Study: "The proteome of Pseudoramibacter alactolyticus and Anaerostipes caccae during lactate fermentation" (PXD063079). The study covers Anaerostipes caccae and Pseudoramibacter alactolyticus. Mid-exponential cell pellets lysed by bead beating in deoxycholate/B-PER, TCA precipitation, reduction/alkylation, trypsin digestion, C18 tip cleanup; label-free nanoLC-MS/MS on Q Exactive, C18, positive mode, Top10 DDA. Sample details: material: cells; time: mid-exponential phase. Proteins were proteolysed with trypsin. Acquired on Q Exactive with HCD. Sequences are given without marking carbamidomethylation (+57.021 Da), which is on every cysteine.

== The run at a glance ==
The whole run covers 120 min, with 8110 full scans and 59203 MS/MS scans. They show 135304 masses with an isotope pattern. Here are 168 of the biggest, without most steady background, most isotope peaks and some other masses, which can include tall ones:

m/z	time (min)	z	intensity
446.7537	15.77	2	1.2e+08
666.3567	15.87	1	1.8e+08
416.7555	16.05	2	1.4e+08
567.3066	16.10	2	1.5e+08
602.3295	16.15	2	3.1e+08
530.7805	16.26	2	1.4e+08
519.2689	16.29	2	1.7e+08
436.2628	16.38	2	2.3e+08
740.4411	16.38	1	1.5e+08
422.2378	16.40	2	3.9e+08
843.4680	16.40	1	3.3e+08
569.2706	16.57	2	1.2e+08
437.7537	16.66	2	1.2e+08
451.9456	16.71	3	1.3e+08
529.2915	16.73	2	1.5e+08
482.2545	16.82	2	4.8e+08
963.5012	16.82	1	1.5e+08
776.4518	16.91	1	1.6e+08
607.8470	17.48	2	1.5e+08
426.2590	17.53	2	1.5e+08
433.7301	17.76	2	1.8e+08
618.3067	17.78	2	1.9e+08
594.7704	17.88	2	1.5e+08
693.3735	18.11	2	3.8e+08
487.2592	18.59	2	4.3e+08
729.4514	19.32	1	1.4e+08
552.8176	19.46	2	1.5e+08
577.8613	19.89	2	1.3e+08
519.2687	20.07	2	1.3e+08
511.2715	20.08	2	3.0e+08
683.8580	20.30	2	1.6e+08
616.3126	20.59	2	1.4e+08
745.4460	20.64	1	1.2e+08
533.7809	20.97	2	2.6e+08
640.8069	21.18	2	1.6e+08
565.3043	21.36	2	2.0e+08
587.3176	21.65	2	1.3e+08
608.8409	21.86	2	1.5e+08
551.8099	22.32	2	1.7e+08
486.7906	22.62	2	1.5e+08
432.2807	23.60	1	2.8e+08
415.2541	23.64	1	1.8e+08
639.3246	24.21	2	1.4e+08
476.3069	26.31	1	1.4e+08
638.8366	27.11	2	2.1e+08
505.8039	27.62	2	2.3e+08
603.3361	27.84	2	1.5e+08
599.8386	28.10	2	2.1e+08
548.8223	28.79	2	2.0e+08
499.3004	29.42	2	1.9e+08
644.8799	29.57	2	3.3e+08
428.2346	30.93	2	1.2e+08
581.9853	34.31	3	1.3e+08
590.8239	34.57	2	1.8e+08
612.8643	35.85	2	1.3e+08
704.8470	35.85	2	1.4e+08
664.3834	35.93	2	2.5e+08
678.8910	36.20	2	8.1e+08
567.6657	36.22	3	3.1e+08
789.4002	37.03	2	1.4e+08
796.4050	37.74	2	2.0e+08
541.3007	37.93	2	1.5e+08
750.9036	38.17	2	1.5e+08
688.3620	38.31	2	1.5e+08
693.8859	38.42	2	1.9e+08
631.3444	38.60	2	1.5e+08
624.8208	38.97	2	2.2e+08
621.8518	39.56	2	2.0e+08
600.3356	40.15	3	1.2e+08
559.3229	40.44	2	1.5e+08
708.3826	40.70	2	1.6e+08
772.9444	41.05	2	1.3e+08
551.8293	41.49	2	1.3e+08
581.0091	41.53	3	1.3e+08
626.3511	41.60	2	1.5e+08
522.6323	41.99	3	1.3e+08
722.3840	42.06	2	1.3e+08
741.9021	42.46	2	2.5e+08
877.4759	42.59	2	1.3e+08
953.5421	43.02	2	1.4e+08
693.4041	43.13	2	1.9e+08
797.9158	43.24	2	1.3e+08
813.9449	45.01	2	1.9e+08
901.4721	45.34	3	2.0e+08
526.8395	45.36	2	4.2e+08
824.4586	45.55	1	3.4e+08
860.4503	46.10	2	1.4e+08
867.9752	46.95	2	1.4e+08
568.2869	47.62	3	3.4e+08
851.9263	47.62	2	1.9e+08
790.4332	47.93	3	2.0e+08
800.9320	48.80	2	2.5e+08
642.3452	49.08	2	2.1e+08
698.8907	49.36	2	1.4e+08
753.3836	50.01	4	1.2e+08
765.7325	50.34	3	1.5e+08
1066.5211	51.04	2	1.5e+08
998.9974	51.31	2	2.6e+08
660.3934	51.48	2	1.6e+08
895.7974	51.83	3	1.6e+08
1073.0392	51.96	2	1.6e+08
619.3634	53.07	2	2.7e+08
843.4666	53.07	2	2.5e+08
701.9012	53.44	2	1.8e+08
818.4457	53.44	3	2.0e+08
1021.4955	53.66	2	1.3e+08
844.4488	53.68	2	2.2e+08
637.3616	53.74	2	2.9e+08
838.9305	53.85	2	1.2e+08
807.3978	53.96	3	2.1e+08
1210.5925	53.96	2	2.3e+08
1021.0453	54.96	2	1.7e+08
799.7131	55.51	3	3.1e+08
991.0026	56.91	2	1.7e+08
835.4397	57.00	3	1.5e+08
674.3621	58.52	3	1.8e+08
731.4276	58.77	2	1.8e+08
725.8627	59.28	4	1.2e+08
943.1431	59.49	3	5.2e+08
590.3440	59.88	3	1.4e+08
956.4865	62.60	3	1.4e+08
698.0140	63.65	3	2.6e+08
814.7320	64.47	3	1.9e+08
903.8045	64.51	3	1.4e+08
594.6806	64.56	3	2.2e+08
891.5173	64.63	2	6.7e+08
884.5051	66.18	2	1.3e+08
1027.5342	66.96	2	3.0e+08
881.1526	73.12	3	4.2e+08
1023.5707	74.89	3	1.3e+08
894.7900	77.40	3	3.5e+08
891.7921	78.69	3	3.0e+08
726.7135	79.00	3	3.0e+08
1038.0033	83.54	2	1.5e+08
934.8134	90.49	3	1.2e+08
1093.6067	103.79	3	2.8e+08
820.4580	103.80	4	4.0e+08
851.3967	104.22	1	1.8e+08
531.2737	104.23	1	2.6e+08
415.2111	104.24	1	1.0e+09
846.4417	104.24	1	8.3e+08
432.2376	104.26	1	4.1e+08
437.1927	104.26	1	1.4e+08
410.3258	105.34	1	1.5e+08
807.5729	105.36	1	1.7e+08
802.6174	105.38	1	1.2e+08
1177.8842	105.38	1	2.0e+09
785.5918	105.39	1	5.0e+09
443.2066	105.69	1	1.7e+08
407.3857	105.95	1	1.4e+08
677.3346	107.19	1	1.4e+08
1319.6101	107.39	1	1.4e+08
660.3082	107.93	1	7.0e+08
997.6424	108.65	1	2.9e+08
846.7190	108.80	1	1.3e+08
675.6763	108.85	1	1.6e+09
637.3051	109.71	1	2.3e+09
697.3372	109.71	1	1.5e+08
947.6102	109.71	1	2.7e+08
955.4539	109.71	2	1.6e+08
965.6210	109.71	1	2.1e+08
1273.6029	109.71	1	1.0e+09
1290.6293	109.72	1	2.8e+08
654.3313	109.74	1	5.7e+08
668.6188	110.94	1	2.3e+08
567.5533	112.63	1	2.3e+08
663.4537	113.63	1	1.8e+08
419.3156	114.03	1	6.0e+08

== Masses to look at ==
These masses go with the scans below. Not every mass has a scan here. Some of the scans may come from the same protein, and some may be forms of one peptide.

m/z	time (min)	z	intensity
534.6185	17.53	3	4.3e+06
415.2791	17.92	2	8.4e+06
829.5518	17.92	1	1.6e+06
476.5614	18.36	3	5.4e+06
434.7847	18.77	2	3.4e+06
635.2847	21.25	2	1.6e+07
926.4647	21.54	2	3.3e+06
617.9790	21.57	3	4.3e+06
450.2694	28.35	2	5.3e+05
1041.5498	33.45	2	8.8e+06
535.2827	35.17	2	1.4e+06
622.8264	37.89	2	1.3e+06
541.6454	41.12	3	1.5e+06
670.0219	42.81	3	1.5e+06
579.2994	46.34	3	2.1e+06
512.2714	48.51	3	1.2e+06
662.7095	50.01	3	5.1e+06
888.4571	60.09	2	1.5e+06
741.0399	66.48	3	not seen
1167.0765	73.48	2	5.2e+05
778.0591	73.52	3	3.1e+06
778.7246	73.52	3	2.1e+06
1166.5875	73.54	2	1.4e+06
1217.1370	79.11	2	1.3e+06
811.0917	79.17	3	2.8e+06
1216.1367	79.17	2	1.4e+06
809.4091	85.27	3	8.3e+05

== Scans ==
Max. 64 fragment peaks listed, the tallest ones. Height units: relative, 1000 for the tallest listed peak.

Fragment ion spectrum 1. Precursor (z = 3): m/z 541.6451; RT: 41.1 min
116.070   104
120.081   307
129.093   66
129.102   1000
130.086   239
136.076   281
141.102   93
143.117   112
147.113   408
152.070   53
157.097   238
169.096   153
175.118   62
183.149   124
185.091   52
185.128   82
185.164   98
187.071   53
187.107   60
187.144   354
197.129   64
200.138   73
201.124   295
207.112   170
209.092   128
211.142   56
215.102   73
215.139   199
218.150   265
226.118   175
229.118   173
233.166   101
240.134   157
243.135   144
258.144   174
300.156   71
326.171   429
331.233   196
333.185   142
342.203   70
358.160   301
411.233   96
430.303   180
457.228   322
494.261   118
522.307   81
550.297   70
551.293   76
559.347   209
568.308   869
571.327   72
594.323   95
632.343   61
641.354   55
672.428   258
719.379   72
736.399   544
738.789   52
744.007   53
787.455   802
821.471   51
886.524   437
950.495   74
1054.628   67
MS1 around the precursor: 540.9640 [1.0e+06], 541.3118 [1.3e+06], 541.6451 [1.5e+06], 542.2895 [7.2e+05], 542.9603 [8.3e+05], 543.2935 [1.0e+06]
Candidate: NKPLDPAVDLEVLAK via the M+1 peak (confident)
Assignments: 147.11 (y1); 218.15 (y2); 331.23 (y3); 430.30 (y4); 559.35 (y5); 672.43 (y6); 787.46 (y7); 886.52 (y8); 568.31 (b5); 333.19 (b6^2); 736.40 (b7); 950.50 (b9); 129.10 (y1-H2O); 130.09 (y1-NH3); 200.14 (y2-H2O); 201.12 (y2-NH3); 226.12 (b2-NH3); 550.30 (b5-H2O); 719.38 (b7-NH3); 141.10 (PA-CO internal); 169.10 (PA internal); 183.15 (PL-CO internal); 185.13 (LA internal); 187.11 (VD-CO internal); 211.14 (PL internal); 215.10 (VD internal); 215.14 (LE-CO internal); 229.12 (LD internal); 243.14 (LE internal); 326.17 (PLD internal); 342.20 (LEV internal); 358.16 (DLE internal); 457.23 (VDLE internal); 494.26 (PLDPA internal)

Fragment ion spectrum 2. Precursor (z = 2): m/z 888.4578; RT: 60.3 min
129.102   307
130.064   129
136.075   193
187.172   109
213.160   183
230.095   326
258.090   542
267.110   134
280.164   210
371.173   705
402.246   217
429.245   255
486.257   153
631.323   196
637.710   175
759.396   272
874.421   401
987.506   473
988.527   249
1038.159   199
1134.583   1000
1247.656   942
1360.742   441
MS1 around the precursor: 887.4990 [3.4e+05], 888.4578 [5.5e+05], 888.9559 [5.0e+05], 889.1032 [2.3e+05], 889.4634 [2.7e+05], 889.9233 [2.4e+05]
Candidate: SAPCIIFIDEIDAVGR (fairly confident)
Assignments: 402.25 (y4); 759.40 (y7); 874.42 (y8); 987.51 (y9); 1134.58 (y10); 1247.66 (y11); 1360.74 (y12); 230.10 (PC-CO internal); 258.09 (PC internal); 371.17 (PCI internal); 631.32 (PCIIF internal)

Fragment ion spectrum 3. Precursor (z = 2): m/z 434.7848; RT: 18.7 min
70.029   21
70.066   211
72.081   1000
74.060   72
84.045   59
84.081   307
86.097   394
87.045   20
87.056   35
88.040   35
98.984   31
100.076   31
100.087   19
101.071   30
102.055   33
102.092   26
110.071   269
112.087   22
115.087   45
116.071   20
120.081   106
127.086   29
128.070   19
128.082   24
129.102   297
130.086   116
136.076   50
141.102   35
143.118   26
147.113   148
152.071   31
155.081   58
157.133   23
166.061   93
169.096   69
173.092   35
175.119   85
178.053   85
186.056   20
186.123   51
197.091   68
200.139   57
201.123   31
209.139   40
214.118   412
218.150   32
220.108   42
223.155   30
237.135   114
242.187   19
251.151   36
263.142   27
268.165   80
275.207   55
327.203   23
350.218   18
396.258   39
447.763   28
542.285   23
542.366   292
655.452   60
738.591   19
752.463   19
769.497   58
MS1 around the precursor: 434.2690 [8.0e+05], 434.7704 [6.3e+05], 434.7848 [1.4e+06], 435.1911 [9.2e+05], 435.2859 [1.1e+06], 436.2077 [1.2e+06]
Candidate: VNLPGLKK (confident)
Assignments: 147.11 (y1); 275.21 (y2); 542.37 (y5); 655.45 (y6); 769.50 (y7); 214.12 (b2); 327.20 (b3); 129.10 (y1-H2O); 130.09 (y1-NH3); 752.46 (y7-NH3); 197.09 (b2-NH3); 186.12 (a2); 127.09 (PG-CO internal); 155.08 (PG internal); 242.19 (LK internal); 268.17 (LPG internal); 396.26 (PGLK internal); 70.07 (imm. P); 72.08 (imm. V); 84.08 (imm. K-NH3); 86.10 (imm. L/I); 87.06 (imm. N)

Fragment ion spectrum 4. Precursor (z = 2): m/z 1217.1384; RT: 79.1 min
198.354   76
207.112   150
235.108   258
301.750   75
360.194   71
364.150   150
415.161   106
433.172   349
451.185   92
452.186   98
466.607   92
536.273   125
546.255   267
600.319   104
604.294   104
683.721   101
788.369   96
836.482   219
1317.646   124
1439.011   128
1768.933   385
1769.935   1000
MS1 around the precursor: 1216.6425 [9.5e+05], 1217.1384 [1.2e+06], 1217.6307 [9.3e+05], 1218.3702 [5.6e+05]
Candidate: SFESIVPEYTIDTILSNYIVK via the M+2 peak (fairly confident)
Assignments: 836.48 (y7); 1768.93 (y15); 235.11 (b2); 364.15 (b3); 451.19 (b4); 433.17 (b4-H2O); 546.26 (b5-H2O); 207.11 (a2); 604.29 (PEYTI internal); 1769.94 (y15 iso1)

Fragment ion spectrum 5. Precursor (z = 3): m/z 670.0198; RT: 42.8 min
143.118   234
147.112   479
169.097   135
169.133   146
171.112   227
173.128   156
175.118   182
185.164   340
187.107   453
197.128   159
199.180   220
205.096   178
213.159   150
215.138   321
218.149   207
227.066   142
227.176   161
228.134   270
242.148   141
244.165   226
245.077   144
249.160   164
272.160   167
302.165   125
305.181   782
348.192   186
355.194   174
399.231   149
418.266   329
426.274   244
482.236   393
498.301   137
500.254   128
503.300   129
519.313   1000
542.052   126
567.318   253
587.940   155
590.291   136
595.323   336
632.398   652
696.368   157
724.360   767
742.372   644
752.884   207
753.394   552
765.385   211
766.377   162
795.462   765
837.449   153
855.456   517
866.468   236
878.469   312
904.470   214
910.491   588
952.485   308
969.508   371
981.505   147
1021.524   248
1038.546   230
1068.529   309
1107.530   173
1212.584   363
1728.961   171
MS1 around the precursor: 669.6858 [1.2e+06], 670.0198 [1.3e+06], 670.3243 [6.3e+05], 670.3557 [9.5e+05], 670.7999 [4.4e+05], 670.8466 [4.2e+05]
Candidate: EDVRIELNQDYLTISAK via the M+1 peak (confident)
Assignments: 147.11 (y1); 218.15 (y2); 305.18 (y3); 418.27 (y4); 519.31 (y5); 632.40 (y6); 795.46 (y7); 910.49 (y8); 1038.55 (y9); 245.08 (b2); 742.37 (b6); 855.46 (b7); 969.51 (b8); 1212.58 (b10); 1021.52 (y9-NH3); 227.07 (b2-H2O); 482.24 (b4-H2O); 595.32 (b5-H2O); 724.36 (b6-H2O); 837.45 (b7-H2O); 197.13 (LT-H2O internal); 215.14 (LT internal); 228.13 (LN internal); 272.16 (ISA internal); 498.30 (VRIE internal)

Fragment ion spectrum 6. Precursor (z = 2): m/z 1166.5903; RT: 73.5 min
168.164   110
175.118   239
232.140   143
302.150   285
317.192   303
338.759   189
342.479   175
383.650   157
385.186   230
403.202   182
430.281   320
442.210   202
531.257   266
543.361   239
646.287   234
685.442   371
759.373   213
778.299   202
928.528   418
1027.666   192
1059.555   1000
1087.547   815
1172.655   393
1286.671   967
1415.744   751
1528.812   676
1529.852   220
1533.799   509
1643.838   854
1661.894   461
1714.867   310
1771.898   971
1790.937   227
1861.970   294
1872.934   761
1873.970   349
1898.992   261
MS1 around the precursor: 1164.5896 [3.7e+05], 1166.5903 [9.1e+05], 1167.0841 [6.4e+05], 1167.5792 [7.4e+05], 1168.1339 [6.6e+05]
Candidate: GTPGFTGADLENLMNEAALLAAR (confident)
Assignments: 175.12 (y1); 317.19 (y3); 430.28 (y4); 543.36 (y5); 685.44 (y7); 928.53 (y9); 1059.56 (y10); 1172.66 (y11); 1286.67 (y12); 1415.74 (y13); 1528.81 (y14); 1643.84 (y15); 1714.87 (y16); 1771.90 (y17); 1872.93 (y18); 1087.55 (y21^2); 442.21 (b5-H2O); 302.15 (PGF internal); 531.26 (PGFTGA internal)

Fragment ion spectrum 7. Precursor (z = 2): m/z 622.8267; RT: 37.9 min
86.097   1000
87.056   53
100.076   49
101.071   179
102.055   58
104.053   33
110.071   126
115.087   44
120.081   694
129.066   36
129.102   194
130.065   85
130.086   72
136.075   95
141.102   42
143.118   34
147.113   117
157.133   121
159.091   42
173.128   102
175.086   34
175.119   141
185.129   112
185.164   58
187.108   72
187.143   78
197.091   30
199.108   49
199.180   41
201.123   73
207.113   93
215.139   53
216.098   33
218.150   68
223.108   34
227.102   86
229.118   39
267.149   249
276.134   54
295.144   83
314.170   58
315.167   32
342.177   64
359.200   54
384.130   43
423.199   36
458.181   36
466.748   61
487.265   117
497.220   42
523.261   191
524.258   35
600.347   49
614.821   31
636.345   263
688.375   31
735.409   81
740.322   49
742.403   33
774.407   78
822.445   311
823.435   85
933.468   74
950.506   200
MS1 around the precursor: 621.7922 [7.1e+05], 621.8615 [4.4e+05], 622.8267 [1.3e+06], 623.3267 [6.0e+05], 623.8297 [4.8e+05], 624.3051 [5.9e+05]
Candidate: FFQSVLGQYR (confident)
Assignments: 175.12 (y1); 523.26 (y4); 636.35 (y5); 735.41 (y6); 822.45 (y7); 950.51 (y8); 295.14 (b2); 423.20 (b3); 933.47 (y8-NH3); 466.75 (y8-H2O^2); 267.15 (a2); 187.11 (SV internal); 216.10 (QS internal); 276.13 (FQ internal); 315.17 (QSV internal); 86.10 (imm. L/I); 101.07 (imm. Q); 120.08 (imm. F); 136.08 (imm. Y)

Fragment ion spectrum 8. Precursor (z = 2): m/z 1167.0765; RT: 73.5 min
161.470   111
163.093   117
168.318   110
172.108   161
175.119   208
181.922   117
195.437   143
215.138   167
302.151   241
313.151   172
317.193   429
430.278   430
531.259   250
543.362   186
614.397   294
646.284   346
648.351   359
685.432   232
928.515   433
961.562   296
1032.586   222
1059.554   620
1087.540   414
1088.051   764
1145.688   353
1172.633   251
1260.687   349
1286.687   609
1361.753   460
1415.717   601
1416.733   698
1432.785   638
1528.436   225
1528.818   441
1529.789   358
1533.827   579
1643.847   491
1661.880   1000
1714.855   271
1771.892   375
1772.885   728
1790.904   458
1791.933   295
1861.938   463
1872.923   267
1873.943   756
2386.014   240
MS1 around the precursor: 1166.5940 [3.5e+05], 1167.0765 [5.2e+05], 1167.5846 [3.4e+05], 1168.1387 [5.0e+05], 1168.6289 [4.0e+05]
Candidate: GTPGFTGADLENLMNEAALLAAR via the M+1 peak (doubtful)
Assignments: 175.12 (y1); 317.19 (y3); 430.28 (y4); 543.36 (y5); 614.40 (y6); 685.43 (y7); 928.52 (y9); 1059.55 (y10); 1172.63 (y11); 1286.69 (y12); 1415.72 (y13); 1528.82 (y14); 1643.85 (y15); 1714.86 (y16); 1771.89 (y17); 1872.92 (y18); 1087.54 (y21^2); 313.15 (b4); 302.15 (PGF internal); 1088.05 (y21^2 iso1); 1772.89 (y17 iso1)

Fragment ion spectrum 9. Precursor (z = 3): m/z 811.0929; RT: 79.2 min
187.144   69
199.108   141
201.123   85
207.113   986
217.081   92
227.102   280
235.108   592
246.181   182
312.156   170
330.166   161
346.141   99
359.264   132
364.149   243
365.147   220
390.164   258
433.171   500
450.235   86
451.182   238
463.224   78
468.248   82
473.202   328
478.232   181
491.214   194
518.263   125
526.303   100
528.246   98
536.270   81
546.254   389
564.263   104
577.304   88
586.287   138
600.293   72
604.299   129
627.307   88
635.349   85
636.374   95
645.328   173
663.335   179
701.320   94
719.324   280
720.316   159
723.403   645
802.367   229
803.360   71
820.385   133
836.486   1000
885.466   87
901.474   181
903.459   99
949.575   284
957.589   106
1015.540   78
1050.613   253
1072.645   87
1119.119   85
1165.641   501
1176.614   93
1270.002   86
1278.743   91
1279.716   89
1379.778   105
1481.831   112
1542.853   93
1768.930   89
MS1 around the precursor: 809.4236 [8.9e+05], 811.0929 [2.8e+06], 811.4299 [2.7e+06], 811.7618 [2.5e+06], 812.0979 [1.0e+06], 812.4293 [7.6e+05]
Candidate: SFESIVPEYTIDTILSNYIVK (confident)
Assignments: 246.18 (y2); 359.26 (y3); 636.37 (y5); 723.40 (y6); 836.49 (y7); 949.58 (y8); 1050.61 (y9); 1165.64 (y10); 1278.74 (y11); 1379.78 (y12); 1542.85 (y13); 1768.93 (y15); 235.11 (b2); 364.15 (b3); 451.18 (b4); 564.26 (b5); 663.34 (b6); 346.14 (b3-H2O); 433.17 (b4-H2O); 546.25 (b5-H2O); 645.33 (b6-H2O); 207.11 (a2); 536.27 (a5); 199.11 (PE-CO internal); 201.12 (SI internal); 217.08 (ES internal); 227.10 (PE internal); 312.16 (ESI-H2O internal); 330.17 (ESI internal); 365.15 (SNY internal); 390.16 (PEY internal); 478.23 (LSNY internal); 491.21 (PEYT internal); 604.30 (PEYTI internal); 719.32 (PEYTID internal)

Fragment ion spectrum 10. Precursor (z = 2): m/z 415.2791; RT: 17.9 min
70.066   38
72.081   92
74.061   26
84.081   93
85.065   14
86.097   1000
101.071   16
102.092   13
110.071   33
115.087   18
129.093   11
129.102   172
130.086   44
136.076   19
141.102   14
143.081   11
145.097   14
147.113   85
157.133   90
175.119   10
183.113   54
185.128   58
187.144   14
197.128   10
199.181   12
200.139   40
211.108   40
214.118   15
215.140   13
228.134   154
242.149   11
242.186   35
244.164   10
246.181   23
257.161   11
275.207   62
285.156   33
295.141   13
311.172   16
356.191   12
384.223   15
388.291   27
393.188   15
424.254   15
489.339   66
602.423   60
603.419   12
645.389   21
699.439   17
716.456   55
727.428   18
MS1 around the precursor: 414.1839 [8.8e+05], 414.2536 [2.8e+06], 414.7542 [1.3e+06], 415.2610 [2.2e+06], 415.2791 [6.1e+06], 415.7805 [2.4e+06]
Candidate: LNITLKK (confident)
Assignments: 147.11 (y1); 275.21 (y2); 388.29 (y3); 489.34 (y4); 602.42 (y5); 228.13 (b2); 129.10 (y1-H2O); 130.09 (y1-NH3); 699.44 (y6-NH3); 211.11 (b2-NH3); 424.25 (b4-H2O); 200.14 (a2); 187.14 (IT-CO internal); 197.13 (IT-H2O internal); 215.14 (IT internal); 242.19 (LK internal); 74.06 (imm. T); 84.08 (imm. K-NH3); 86.10 (imm. L/I)

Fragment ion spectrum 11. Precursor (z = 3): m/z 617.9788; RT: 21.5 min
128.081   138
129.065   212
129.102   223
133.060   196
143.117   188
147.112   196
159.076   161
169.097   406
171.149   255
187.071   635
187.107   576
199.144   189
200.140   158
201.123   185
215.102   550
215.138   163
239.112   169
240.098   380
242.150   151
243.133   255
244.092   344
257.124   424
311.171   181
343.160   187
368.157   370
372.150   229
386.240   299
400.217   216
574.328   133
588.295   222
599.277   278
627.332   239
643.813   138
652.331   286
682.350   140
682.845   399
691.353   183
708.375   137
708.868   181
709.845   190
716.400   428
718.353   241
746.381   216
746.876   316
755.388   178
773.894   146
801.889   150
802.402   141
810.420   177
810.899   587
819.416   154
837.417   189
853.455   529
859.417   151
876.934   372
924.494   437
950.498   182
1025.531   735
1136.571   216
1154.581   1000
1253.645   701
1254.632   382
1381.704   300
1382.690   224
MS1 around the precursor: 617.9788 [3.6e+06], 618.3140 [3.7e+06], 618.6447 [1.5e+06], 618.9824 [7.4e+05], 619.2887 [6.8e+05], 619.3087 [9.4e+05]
Candidate: VDQQQVETAHRIEIEG (confident)
Assignments: 716.40 (y6); 853.46 (y7); 924.49 (y8); 1025.53 (y9); 1154.58 (y10); 1253.65 (y11); 627.33 (y11^2); 1381.70 (y12); 691.35 (y12^2); 755.39 (y13^2); 819.42 (y14^2); 876.93 (y15^2); 215.10 (b2); 343.16 (b3); 599.28 (b5); 187.07 (y2-H2O); 1136.57 (y10-H2O); 682.35 (y12-H2O^2); 682.85 (y12-NH3^2); 746.38 (y13-H2O^2); 746.88 (y13-NH3^2); 810.42 (y14-H2O^2); 810.90 (y14-NH3^2); 187.11 (a2); 215.14 (IE-CO internal); 243.13 (IE internal); 244.09 (DQ internal); 257.12 (QQ internal); 372.15 (DQQ internal)

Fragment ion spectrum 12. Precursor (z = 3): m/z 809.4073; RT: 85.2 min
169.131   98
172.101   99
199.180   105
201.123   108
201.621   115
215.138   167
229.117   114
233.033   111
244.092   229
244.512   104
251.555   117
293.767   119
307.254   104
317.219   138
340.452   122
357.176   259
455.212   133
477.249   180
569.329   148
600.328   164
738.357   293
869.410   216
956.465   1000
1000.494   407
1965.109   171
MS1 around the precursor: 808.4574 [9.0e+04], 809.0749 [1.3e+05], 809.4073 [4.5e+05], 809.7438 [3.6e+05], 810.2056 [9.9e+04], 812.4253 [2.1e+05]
Candidate: ITGQSLGDDIIDQIFANFCLGK via the M+1 peak (fairly confident)
Assignments: 317.22 (y3); 477.25 (y4); 738.36 (y6); 956.47 (y8); 215.14 (b2); 1000.49 (b10); 201.12 (SL internal); 229.12 (DI internal); 244.09 (DQ internal); 357.18 (IDQ internal)

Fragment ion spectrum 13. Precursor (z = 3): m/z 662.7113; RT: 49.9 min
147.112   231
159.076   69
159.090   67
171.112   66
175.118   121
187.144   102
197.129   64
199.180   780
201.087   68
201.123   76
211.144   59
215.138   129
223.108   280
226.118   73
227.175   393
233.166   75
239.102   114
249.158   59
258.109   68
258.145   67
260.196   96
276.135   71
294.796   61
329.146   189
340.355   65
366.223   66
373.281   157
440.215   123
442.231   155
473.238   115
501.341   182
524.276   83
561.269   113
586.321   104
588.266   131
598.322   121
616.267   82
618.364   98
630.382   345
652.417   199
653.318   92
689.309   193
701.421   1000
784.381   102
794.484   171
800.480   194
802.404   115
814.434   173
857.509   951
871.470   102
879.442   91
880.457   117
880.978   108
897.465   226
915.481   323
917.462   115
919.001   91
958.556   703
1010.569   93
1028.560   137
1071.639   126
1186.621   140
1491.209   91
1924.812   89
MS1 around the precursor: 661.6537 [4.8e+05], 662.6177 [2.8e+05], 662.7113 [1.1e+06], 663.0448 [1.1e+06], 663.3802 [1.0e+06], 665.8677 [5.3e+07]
Candidate: ILTDKQDTLTGVAEQLLK (confident)
Assignments: 147.11 (y1); 260.20 (y2); 373.28 (y3); 187.14 (y3^2); 501.34 (y4); 630.38 (y5); 701.42 (y6); 800.48 (y7); 857.51 (y8); 958.56 (y9); 1071.64 (y10); 227.18 (b2); 814.43 (b7); 915.48 (b8); 1028.56 (b9); 1186.62 (b11); 871.47 (y16-H2O^2); 897.47 (b8-H2O); 199.18 (a2); 159.08 (TG internal); 171.11 (VA internal); 197.13 (LT-H2O internal); 201.09 (AE internal); 215.14 (LT internal); 258.11 (EQ internal); 258.15 (TGV internal); 329.15 (AEQ internal); 442.23 (AEQL internal); 473.24 (TDKQ internal)

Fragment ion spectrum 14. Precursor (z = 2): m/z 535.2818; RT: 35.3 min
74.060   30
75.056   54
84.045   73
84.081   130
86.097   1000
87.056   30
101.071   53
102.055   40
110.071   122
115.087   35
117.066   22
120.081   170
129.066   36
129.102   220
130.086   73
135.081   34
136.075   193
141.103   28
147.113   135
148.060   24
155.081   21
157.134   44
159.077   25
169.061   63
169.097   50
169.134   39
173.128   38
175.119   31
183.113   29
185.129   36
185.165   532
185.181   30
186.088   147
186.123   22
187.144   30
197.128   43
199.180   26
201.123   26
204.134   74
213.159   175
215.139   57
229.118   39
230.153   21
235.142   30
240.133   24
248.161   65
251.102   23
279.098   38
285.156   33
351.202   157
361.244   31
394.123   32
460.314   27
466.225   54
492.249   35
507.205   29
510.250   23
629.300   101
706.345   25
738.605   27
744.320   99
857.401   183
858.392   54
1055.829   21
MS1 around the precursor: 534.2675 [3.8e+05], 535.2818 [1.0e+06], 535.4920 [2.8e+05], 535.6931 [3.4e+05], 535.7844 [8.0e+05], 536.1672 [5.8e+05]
Candidate: VILDYDFGK (confident)
Assignments: 147.11 (y1); 204.13 (y2); 351.20 (y3); 466.23 (y4); 744.32 (y6); 857.40 (y7); 213.16 (b2); 129.10 (y1-H2O); 130.09 (y1-NH3); 186.12 (y2-H2O); 185.17 (a2); 201.12 (LD-CO internal); 229.12 (LD internal); 251.10 (DY-CO internal); 279.10 (DY internal); 394.12 (DYD internal); 507.21 (LDYD internal); 84.08 (imm. K-NH3); 86.10 (imm. L/I); 120.08 (imm. F); 136.08 (imm. Y)

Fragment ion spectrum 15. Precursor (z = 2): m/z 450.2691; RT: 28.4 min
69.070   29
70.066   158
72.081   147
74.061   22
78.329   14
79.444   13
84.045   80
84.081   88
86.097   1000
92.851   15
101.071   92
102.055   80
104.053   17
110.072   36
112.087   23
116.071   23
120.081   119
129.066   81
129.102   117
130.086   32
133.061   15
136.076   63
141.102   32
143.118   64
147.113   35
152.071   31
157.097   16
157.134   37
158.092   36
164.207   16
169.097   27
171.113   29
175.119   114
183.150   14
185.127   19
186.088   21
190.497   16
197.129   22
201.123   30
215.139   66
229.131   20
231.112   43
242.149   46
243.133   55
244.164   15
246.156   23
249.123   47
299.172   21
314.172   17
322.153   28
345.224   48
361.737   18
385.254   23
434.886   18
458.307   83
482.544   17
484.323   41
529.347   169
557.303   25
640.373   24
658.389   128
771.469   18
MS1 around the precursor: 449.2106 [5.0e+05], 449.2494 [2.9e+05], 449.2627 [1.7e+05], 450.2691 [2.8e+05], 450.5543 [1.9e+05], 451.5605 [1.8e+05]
Candidate: GALEALVAR (confident)
Assignments: 175.12 (y1); 246.16 (y2); 345.22 (y3); 458.31 (y4); 529.35 (y5); 658.39 (y6); 771.47 (y7); 129.07 (b2); 242.15 (b3); 158.09 (y1-NH3); 229.13 (y2-NH3); 640.37 (y6-H2O); 101.07 (a2); 143.12 (VA-CO internal); 157.13 (AL-CO internal); 171.11 (VA internal); 185.13 (AL internal); 215.14 (LE-CO internal); 243.13 (LE internal); 314.17 (ALE internal); 72.08 (imm. V); 84.05 (imm. E-H2O); 86.10 (imm. L/I); 102.06 (imm. E); 112.09 (imm. R-NH3)

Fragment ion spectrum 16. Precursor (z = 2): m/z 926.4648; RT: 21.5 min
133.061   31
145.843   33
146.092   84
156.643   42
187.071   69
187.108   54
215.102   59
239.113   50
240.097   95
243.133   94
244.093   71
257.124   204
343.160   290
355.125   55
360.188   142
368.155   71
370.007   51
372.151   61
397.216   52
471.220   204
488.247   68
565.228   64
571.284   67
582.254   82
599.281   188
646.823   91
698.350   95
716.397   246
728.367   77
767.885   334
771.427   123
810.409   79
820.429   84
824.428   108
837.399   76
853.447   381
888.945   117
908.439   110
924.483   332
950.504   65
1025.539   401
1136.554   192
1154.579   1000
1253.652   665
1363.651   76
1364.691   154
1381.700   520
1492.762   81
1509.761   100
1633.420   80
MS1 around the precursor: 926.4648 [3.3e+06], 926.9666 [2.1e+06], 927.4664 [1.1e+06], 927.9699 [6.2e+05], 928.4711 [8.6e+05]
Same neutral mass as scan 11, at another charge and at about the same time. Recurring here: scan 11's b5, y6, y7, y8, y9, y10, y11 and y12.
Candidate: VDQQQVETAHRIEIEG (confident)
Assignments: 716.40 (y6); 853.45 (y7); 924.48 (y8); 1025.54 (y9); 1154.58 (y10); 1253.65 (y11); 1381.70 (y12); 1509.76 (y13); 215.10 (b2); 343.16 (b3); 471.22 (b4); 599.28 (b5); 698.35 (b6); 1136.55 (b10); 646.82 (b11^2); 767.89 (b13^2); 824.43 (b14^2); 888.95 (b15^2); 187.07 (y2-H2O); 1364.69 (y12-NH3); 1492.76 (y13-NH3); 810.41 (y14-H2O^2); 582.25 (b5-NH3); 187.11 (a2); 571.28 (a5); 243.13 (IE internal); 244.09 (DQ internal); 257.12 (QQ internal); 372.15 (DQQ internal)

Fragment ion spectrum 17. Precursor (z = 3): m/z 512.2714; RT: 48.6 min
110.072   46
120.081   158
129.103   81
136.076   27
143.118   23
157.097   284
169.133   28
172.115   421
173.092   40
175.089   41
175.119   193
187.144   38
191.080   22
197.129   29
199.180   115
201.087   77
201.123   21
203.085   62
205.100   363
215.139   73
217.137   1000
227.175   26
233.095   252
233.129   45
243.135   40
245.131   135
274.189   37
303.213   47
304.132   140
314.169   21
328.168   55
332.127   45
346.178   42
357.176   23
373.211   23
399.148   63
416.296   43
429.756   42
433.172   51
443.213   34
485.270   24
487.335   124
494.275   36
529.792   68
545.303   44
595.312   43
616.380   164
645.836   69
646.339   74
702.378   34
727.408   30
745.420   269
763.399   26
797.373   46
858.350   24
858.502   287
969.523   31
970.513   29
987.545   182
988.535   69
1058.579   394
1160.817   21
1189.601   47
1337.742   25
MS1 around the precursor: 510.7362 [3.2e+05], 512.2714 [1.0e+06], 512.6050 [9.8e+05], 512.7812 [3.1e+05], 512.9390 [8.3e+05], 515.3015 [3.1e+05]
Candidate: MITMAELEEAIKR (confident)
Assignments: 175.12 (y1); 303.21 (y2); 416.30 (y3); 487.34 (y4); 616.38 (y5); 745.42 (y6); 373.21 (y6^2); 858.50 (y7); 429.76 (y7^2); 987.55 (y8); 494.28 (y8^2); 1058.58 (y9); 529.79 (y9^2); 595.31 (y10^2); 645.84 (y11^2); 702.38 (y12^2); 245.13 (b2); 346.18 (b3); 727.41 (y6-H2O); 969.52 (y8-H2O); 970.51 (y8-NH3); 485.27 (y8-H2O^2); 328.17 (b3-H2O); 217.14 (a2); 173.09 (AE-CO internal); 175.09 (MA-CO internal); 187.14 (IT-CO internal); 197.13 (IT-H2O internal); 201.09 (AE internal); 203.09 (MA internal); 205.10 (TM-CO internal); 215.14 (IT internal); 233.10 (TM internal); 243.14 (EL internal); 304.13 (TMA internal); 314.17 (AEL internal); 332.13 (MAE internal); 433.17 (TMAE internal); 443.21 (AELE internal); 646.34 (y11^2 iso1)

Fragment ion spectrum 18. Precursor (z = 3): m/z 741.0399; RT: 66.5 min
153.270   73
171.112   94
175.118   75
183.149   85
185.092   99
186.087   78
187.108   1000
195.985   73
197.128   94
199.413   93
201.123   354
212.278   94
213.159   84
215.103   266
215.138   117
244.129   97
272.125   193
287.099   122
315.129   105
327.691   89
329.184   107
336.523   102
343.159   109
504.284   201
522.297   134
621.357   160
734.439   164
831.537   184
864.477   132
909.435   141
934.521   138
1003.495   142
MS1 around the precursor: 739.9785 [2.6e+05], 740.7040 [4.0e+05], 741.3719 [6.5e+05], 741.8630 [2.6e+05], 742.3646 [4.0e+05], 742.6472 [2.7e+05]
Candidate: DVAGADEEKEELAEIVDFLK via the M+1 peak (fairly confident)
Assignments: 522.30 (y4); 621.36 (y5); 734.44 (y6); 934.52 (y8); 1003.50 (y18^2); 215.10 (b2); 343.16 (b4); 504.28 (y4-H2O); 187.11 (a2); 171.11 (VA internal); 213.16 (IV internal); 315.13 (AGAD internal)

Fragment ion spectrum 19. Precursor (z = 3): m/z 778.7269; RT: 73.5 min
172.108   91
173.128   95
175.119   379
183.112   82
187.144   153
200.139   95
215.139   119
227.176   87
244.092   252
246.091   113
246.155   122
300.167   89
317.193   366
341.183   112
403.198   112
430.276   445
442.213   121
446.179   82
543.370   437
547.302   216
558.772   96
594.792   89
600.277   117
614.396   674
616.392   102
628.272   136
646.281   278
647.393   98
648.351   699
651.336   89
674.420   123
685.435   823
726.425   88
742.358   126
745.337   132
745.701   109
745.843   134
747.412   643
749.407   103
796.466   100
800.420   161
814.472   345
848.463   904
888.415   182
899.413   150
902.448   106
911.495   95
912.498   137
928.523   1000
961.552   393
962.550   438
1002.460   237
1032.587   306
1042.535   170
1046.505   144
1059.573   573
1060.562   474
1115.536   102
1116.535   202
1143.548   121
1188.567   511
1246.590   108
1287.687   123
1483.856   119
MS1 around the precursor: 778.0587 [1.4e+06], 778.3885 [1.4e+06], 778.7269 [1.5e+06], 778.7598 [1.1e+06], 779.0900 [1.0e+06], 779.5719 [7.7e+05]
Candidate: GTPGFTGADLENLMNEAALLAAR via the M+2 peak (fairly confident) or GTPGFTGADLEN[+0.9840]LMNEAALLAAR via the M+1 peak (doubtful)
Deamidation and a 13C precursor both add about 1 Da.
Assignments (first sequence): 175.12 (y1); 246.16 (y2); 317.19 (y3); 430.28 (y4); 543.37 (y5); 614.40 (y6); 685.44 (y7); 814.47 (y8); 928.52 (y9); 1059.57 (y10); 300.17 (y3-NH3); 796.47 (y8-H2O); 911.50 (y9-NH3); 1042.54 (y10-NH3); 442.21 (b5-H2O); 600.28 (b7-H2O); 899.41 (b10-H2O); 244.09 (GAD internal); 403.20 (TPGF internal); 912.50 (y9-NH3 iso1)

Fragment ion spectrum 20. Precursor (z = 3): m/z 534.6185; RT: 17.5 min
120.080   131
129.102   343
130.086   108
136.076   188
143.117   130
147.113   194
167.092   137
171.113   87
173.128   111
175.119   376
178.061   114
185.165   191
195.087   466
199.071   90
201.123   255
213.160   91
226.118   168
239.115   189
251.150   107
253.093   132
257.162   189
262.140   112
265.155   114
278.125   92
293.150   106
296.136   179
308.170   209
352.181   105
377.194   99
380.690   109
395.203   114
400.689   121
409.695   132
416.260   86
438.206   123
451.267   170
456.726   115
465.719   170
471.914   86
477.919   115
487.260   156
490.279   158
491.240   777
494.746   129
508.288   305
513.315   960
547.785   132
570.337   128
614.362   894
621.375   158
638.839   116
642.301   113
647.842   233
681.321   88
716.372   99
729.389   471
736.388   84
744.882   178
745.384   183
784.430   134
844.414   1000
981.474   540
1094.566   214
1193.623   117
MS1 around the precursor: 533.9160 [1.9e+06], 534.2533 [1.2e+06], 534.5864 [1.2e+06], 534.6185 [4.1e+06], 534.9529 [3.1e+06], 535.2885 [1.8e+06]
Candidate: IGHTVIHDDTPQIR (confident)
Assignments: 175.12 (y1); 416.26 (y3); 513.32 (y4); 257.16 (y4^2); 614.36 (y5); 729.39 (y6); 844.41 (y7); 981.47 (y8); 491.24 (y8^2); 1094.57 (y9); 547.79 (y9^2); 1193.62 (y10); 647.84 (y11^2); 716.37 (y12^2); 477.92 (y12^3); 744.88 (y13^2); 171.11 (b2); 308.17 (b3); 508.29 (b5); 621.38 (b6); 494.75 (b9^2); 638.84 (y11-H2O^2); 490.28 (b5-H2O); 143.12 (a2); 167.09 (GH-CO internal); 173.13 (TV-CO internal); 185.17 (VI-CO internal); 195.09 (GH internal); 201.12 (TV internal); 213.16 (VI internal); 226.12 (PQ internal); 239.12 (HT internal); 251.15 (IH internal); 253.09 (HD internal); 278.13 (GHT-H2O internal); 296.14 (GHT internal); 395.20 (GHTV internal); 451.27 (HTVI internal); 745.38 (y13^2 iso1)

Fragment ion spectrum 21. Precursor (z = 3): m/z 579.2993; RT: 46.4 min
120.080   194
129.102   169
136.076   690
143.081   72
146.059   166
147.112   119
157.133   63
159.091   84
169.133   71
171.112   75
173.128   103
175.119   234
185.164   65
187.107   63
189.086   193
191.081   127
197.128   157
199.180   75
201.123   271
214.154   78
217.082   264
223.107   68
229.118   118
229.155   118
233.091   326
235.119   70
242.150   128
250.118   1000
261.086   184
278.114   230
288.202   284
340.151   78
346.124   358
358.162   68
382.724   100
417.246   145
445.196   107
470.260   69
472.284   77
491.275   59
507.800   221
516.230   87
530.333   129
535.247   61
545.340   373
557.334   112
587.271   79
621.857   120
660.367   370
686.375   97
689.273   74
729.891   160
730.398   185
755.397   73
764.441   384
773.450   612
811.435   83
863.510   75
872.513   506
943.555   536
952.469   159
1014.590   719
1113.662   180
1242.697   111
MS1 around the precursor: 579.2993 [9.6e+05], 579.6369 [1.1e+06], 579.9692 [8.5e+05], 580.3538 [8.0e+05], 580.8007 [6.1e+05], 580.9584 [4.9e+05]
Candidate: NYSEEVAAVIDKEIR (confident)
Assignments: 175.12 (y1); 288.20 (y2); 417.25 (y3); 545.34 (y4); 660.37 (y5); 773.45 (y6); 872.51 (y7); 943.56 (y8); 472.28 (y8^2); 1014.59 (y9); 507.80 (y9^2); 1113.66 (y10); 557.33 (y10^2); 1242.70 (y11); 621.86 (y11^2); 686.38 (y12^2); 729.89 (y13^2); 278.11 (b2); 261.09 (b2-NH3); 250.12 (a2); 143.08 (AA internal); 171.11 (VA internal); 189.09 (SE-CO internal); 201.12 (EV-CO internal); 217.08 (SE internal); 229.12 (EV internal); 242.15 (VAA internal); 340.15 (EEV-H2O internal); 346.12 (SEE internal); 358.16 (EEV internal); 445.20 (SEEV internal); 136.08 (imm. Y); 730.40 (y13^2 iso1)

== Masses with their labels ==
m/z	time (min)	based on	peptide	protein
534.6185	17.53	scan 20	IGHTVIHDDTPQIR	rpmD
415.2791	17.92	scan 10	LNITLKK	rpmD
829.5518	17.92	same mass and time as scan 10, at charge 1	LNITLKK	rpmD
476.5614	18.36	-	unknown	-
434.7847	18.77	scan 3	VNLPGLKK	Hsp20/alpha crystallin family protein (E6MIW2)
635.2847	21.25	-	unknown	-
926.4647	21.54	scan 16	VDQQQVETAHRIEIEG	Hsp20/alpha crystallin family protein (E6MIW2)
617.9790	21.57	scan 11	VDQQQVETAHRIEIEG	Hsp20/alpha crystallin family protein (E6MIW2)
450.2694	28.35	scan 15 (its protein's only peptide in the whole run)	GALEALVAR	FCD domain protein (E6MH46) (rests on one peptide)
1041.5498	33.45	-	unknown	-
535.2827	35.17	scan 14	VILDYDFGK	Putative restriction endonuclease domain-containing protein (E6MFP1)
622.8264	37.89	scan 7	FFQSVLGQYR	Putative restriction endonuclease domain-containing protein (E6MFP1)
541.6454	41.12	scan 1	NKPLDPAVDLEVLAK via the M+1 peak	ftsH
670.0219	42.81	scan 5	EDVRIELNQDYLTISAK via the M+1 peak	Hsp20/alpha crystallin family protein (E6MIW2)
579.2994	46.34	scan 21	NYSEEVAAVIDKEIR	ftsH
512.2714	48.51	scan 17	MITMAELEEAIKR	ftsH
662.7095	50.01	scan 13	ILTDKQDTLTGVAEQLLK	ftsH
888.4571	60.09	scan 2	SAPCIIFIDEIDAVGR	ftsH
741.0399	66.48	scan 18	DVAGADEEKEELAEIVDFLK via the M+1 peak	ftsH
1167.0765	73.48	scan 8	GTPGFTGADLENLMNEAALLAAR via the M+1 peak (only a guess)	ftsH, if the peptide is right
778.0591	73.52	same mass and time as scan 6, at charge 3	GTPGFTGADLENLMNEAALLAAR	ftsH
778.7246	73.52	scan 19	GTPGFTGADLENLMNEAALLAAR via the M+2 peak	ftsH
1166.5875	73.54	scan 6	GTPGFTGADLENLMNEAALLAAR	ftsH
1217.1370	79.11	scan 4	SFESIVPEYTIDTILSNYIVK via the M+2 peak	ftsH
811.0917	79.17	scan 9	SFESIVPEYTIDTILSNYIVK	ftsH
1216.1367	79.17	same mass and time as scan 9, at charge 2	SFESIVPEYTIDTILSNYIVK	ftsH
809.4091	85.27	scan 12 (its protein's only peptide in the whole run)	ITGQSLGDDIIDQIFANFCLGK via the M+1 peak	mnmE (rests on one peptide)

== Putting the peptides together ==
- Scans 1, 2, 4, 6, 9, 13, 17, 18, 19 and 21: 8 peptides of ATP-dependent zinc metalloprotease FtsH (ftsH, E6MGL6). These scans cover residues 68-88, 155-174, 245-260, 339-376, 381-393, 537-551 and 564-581 of its 678 residues. Scan 8 may belong here too.
- Scans 3, 5, 11 and 16: 3 peptides of Hsp20/alpha crystallin family protein (HMP0721_1947, E6MIW2). These scans cover residues 49-73 and 128-143 of its 143 residues.
- Scans 7 and 14: 2 peptides of Putative restriction endonuclease domain-containing protein (HMP0721_0802, E6MFP1). These scans cover residues 62-71 and 151-159 of its 192 residues.
- Scans 10 and 20: 2 peptides of Large ribosomal subunit protein uL30 (rpmD, E6MHK8). These scans cover residues 5-11 and 32-45 of its 60 residues.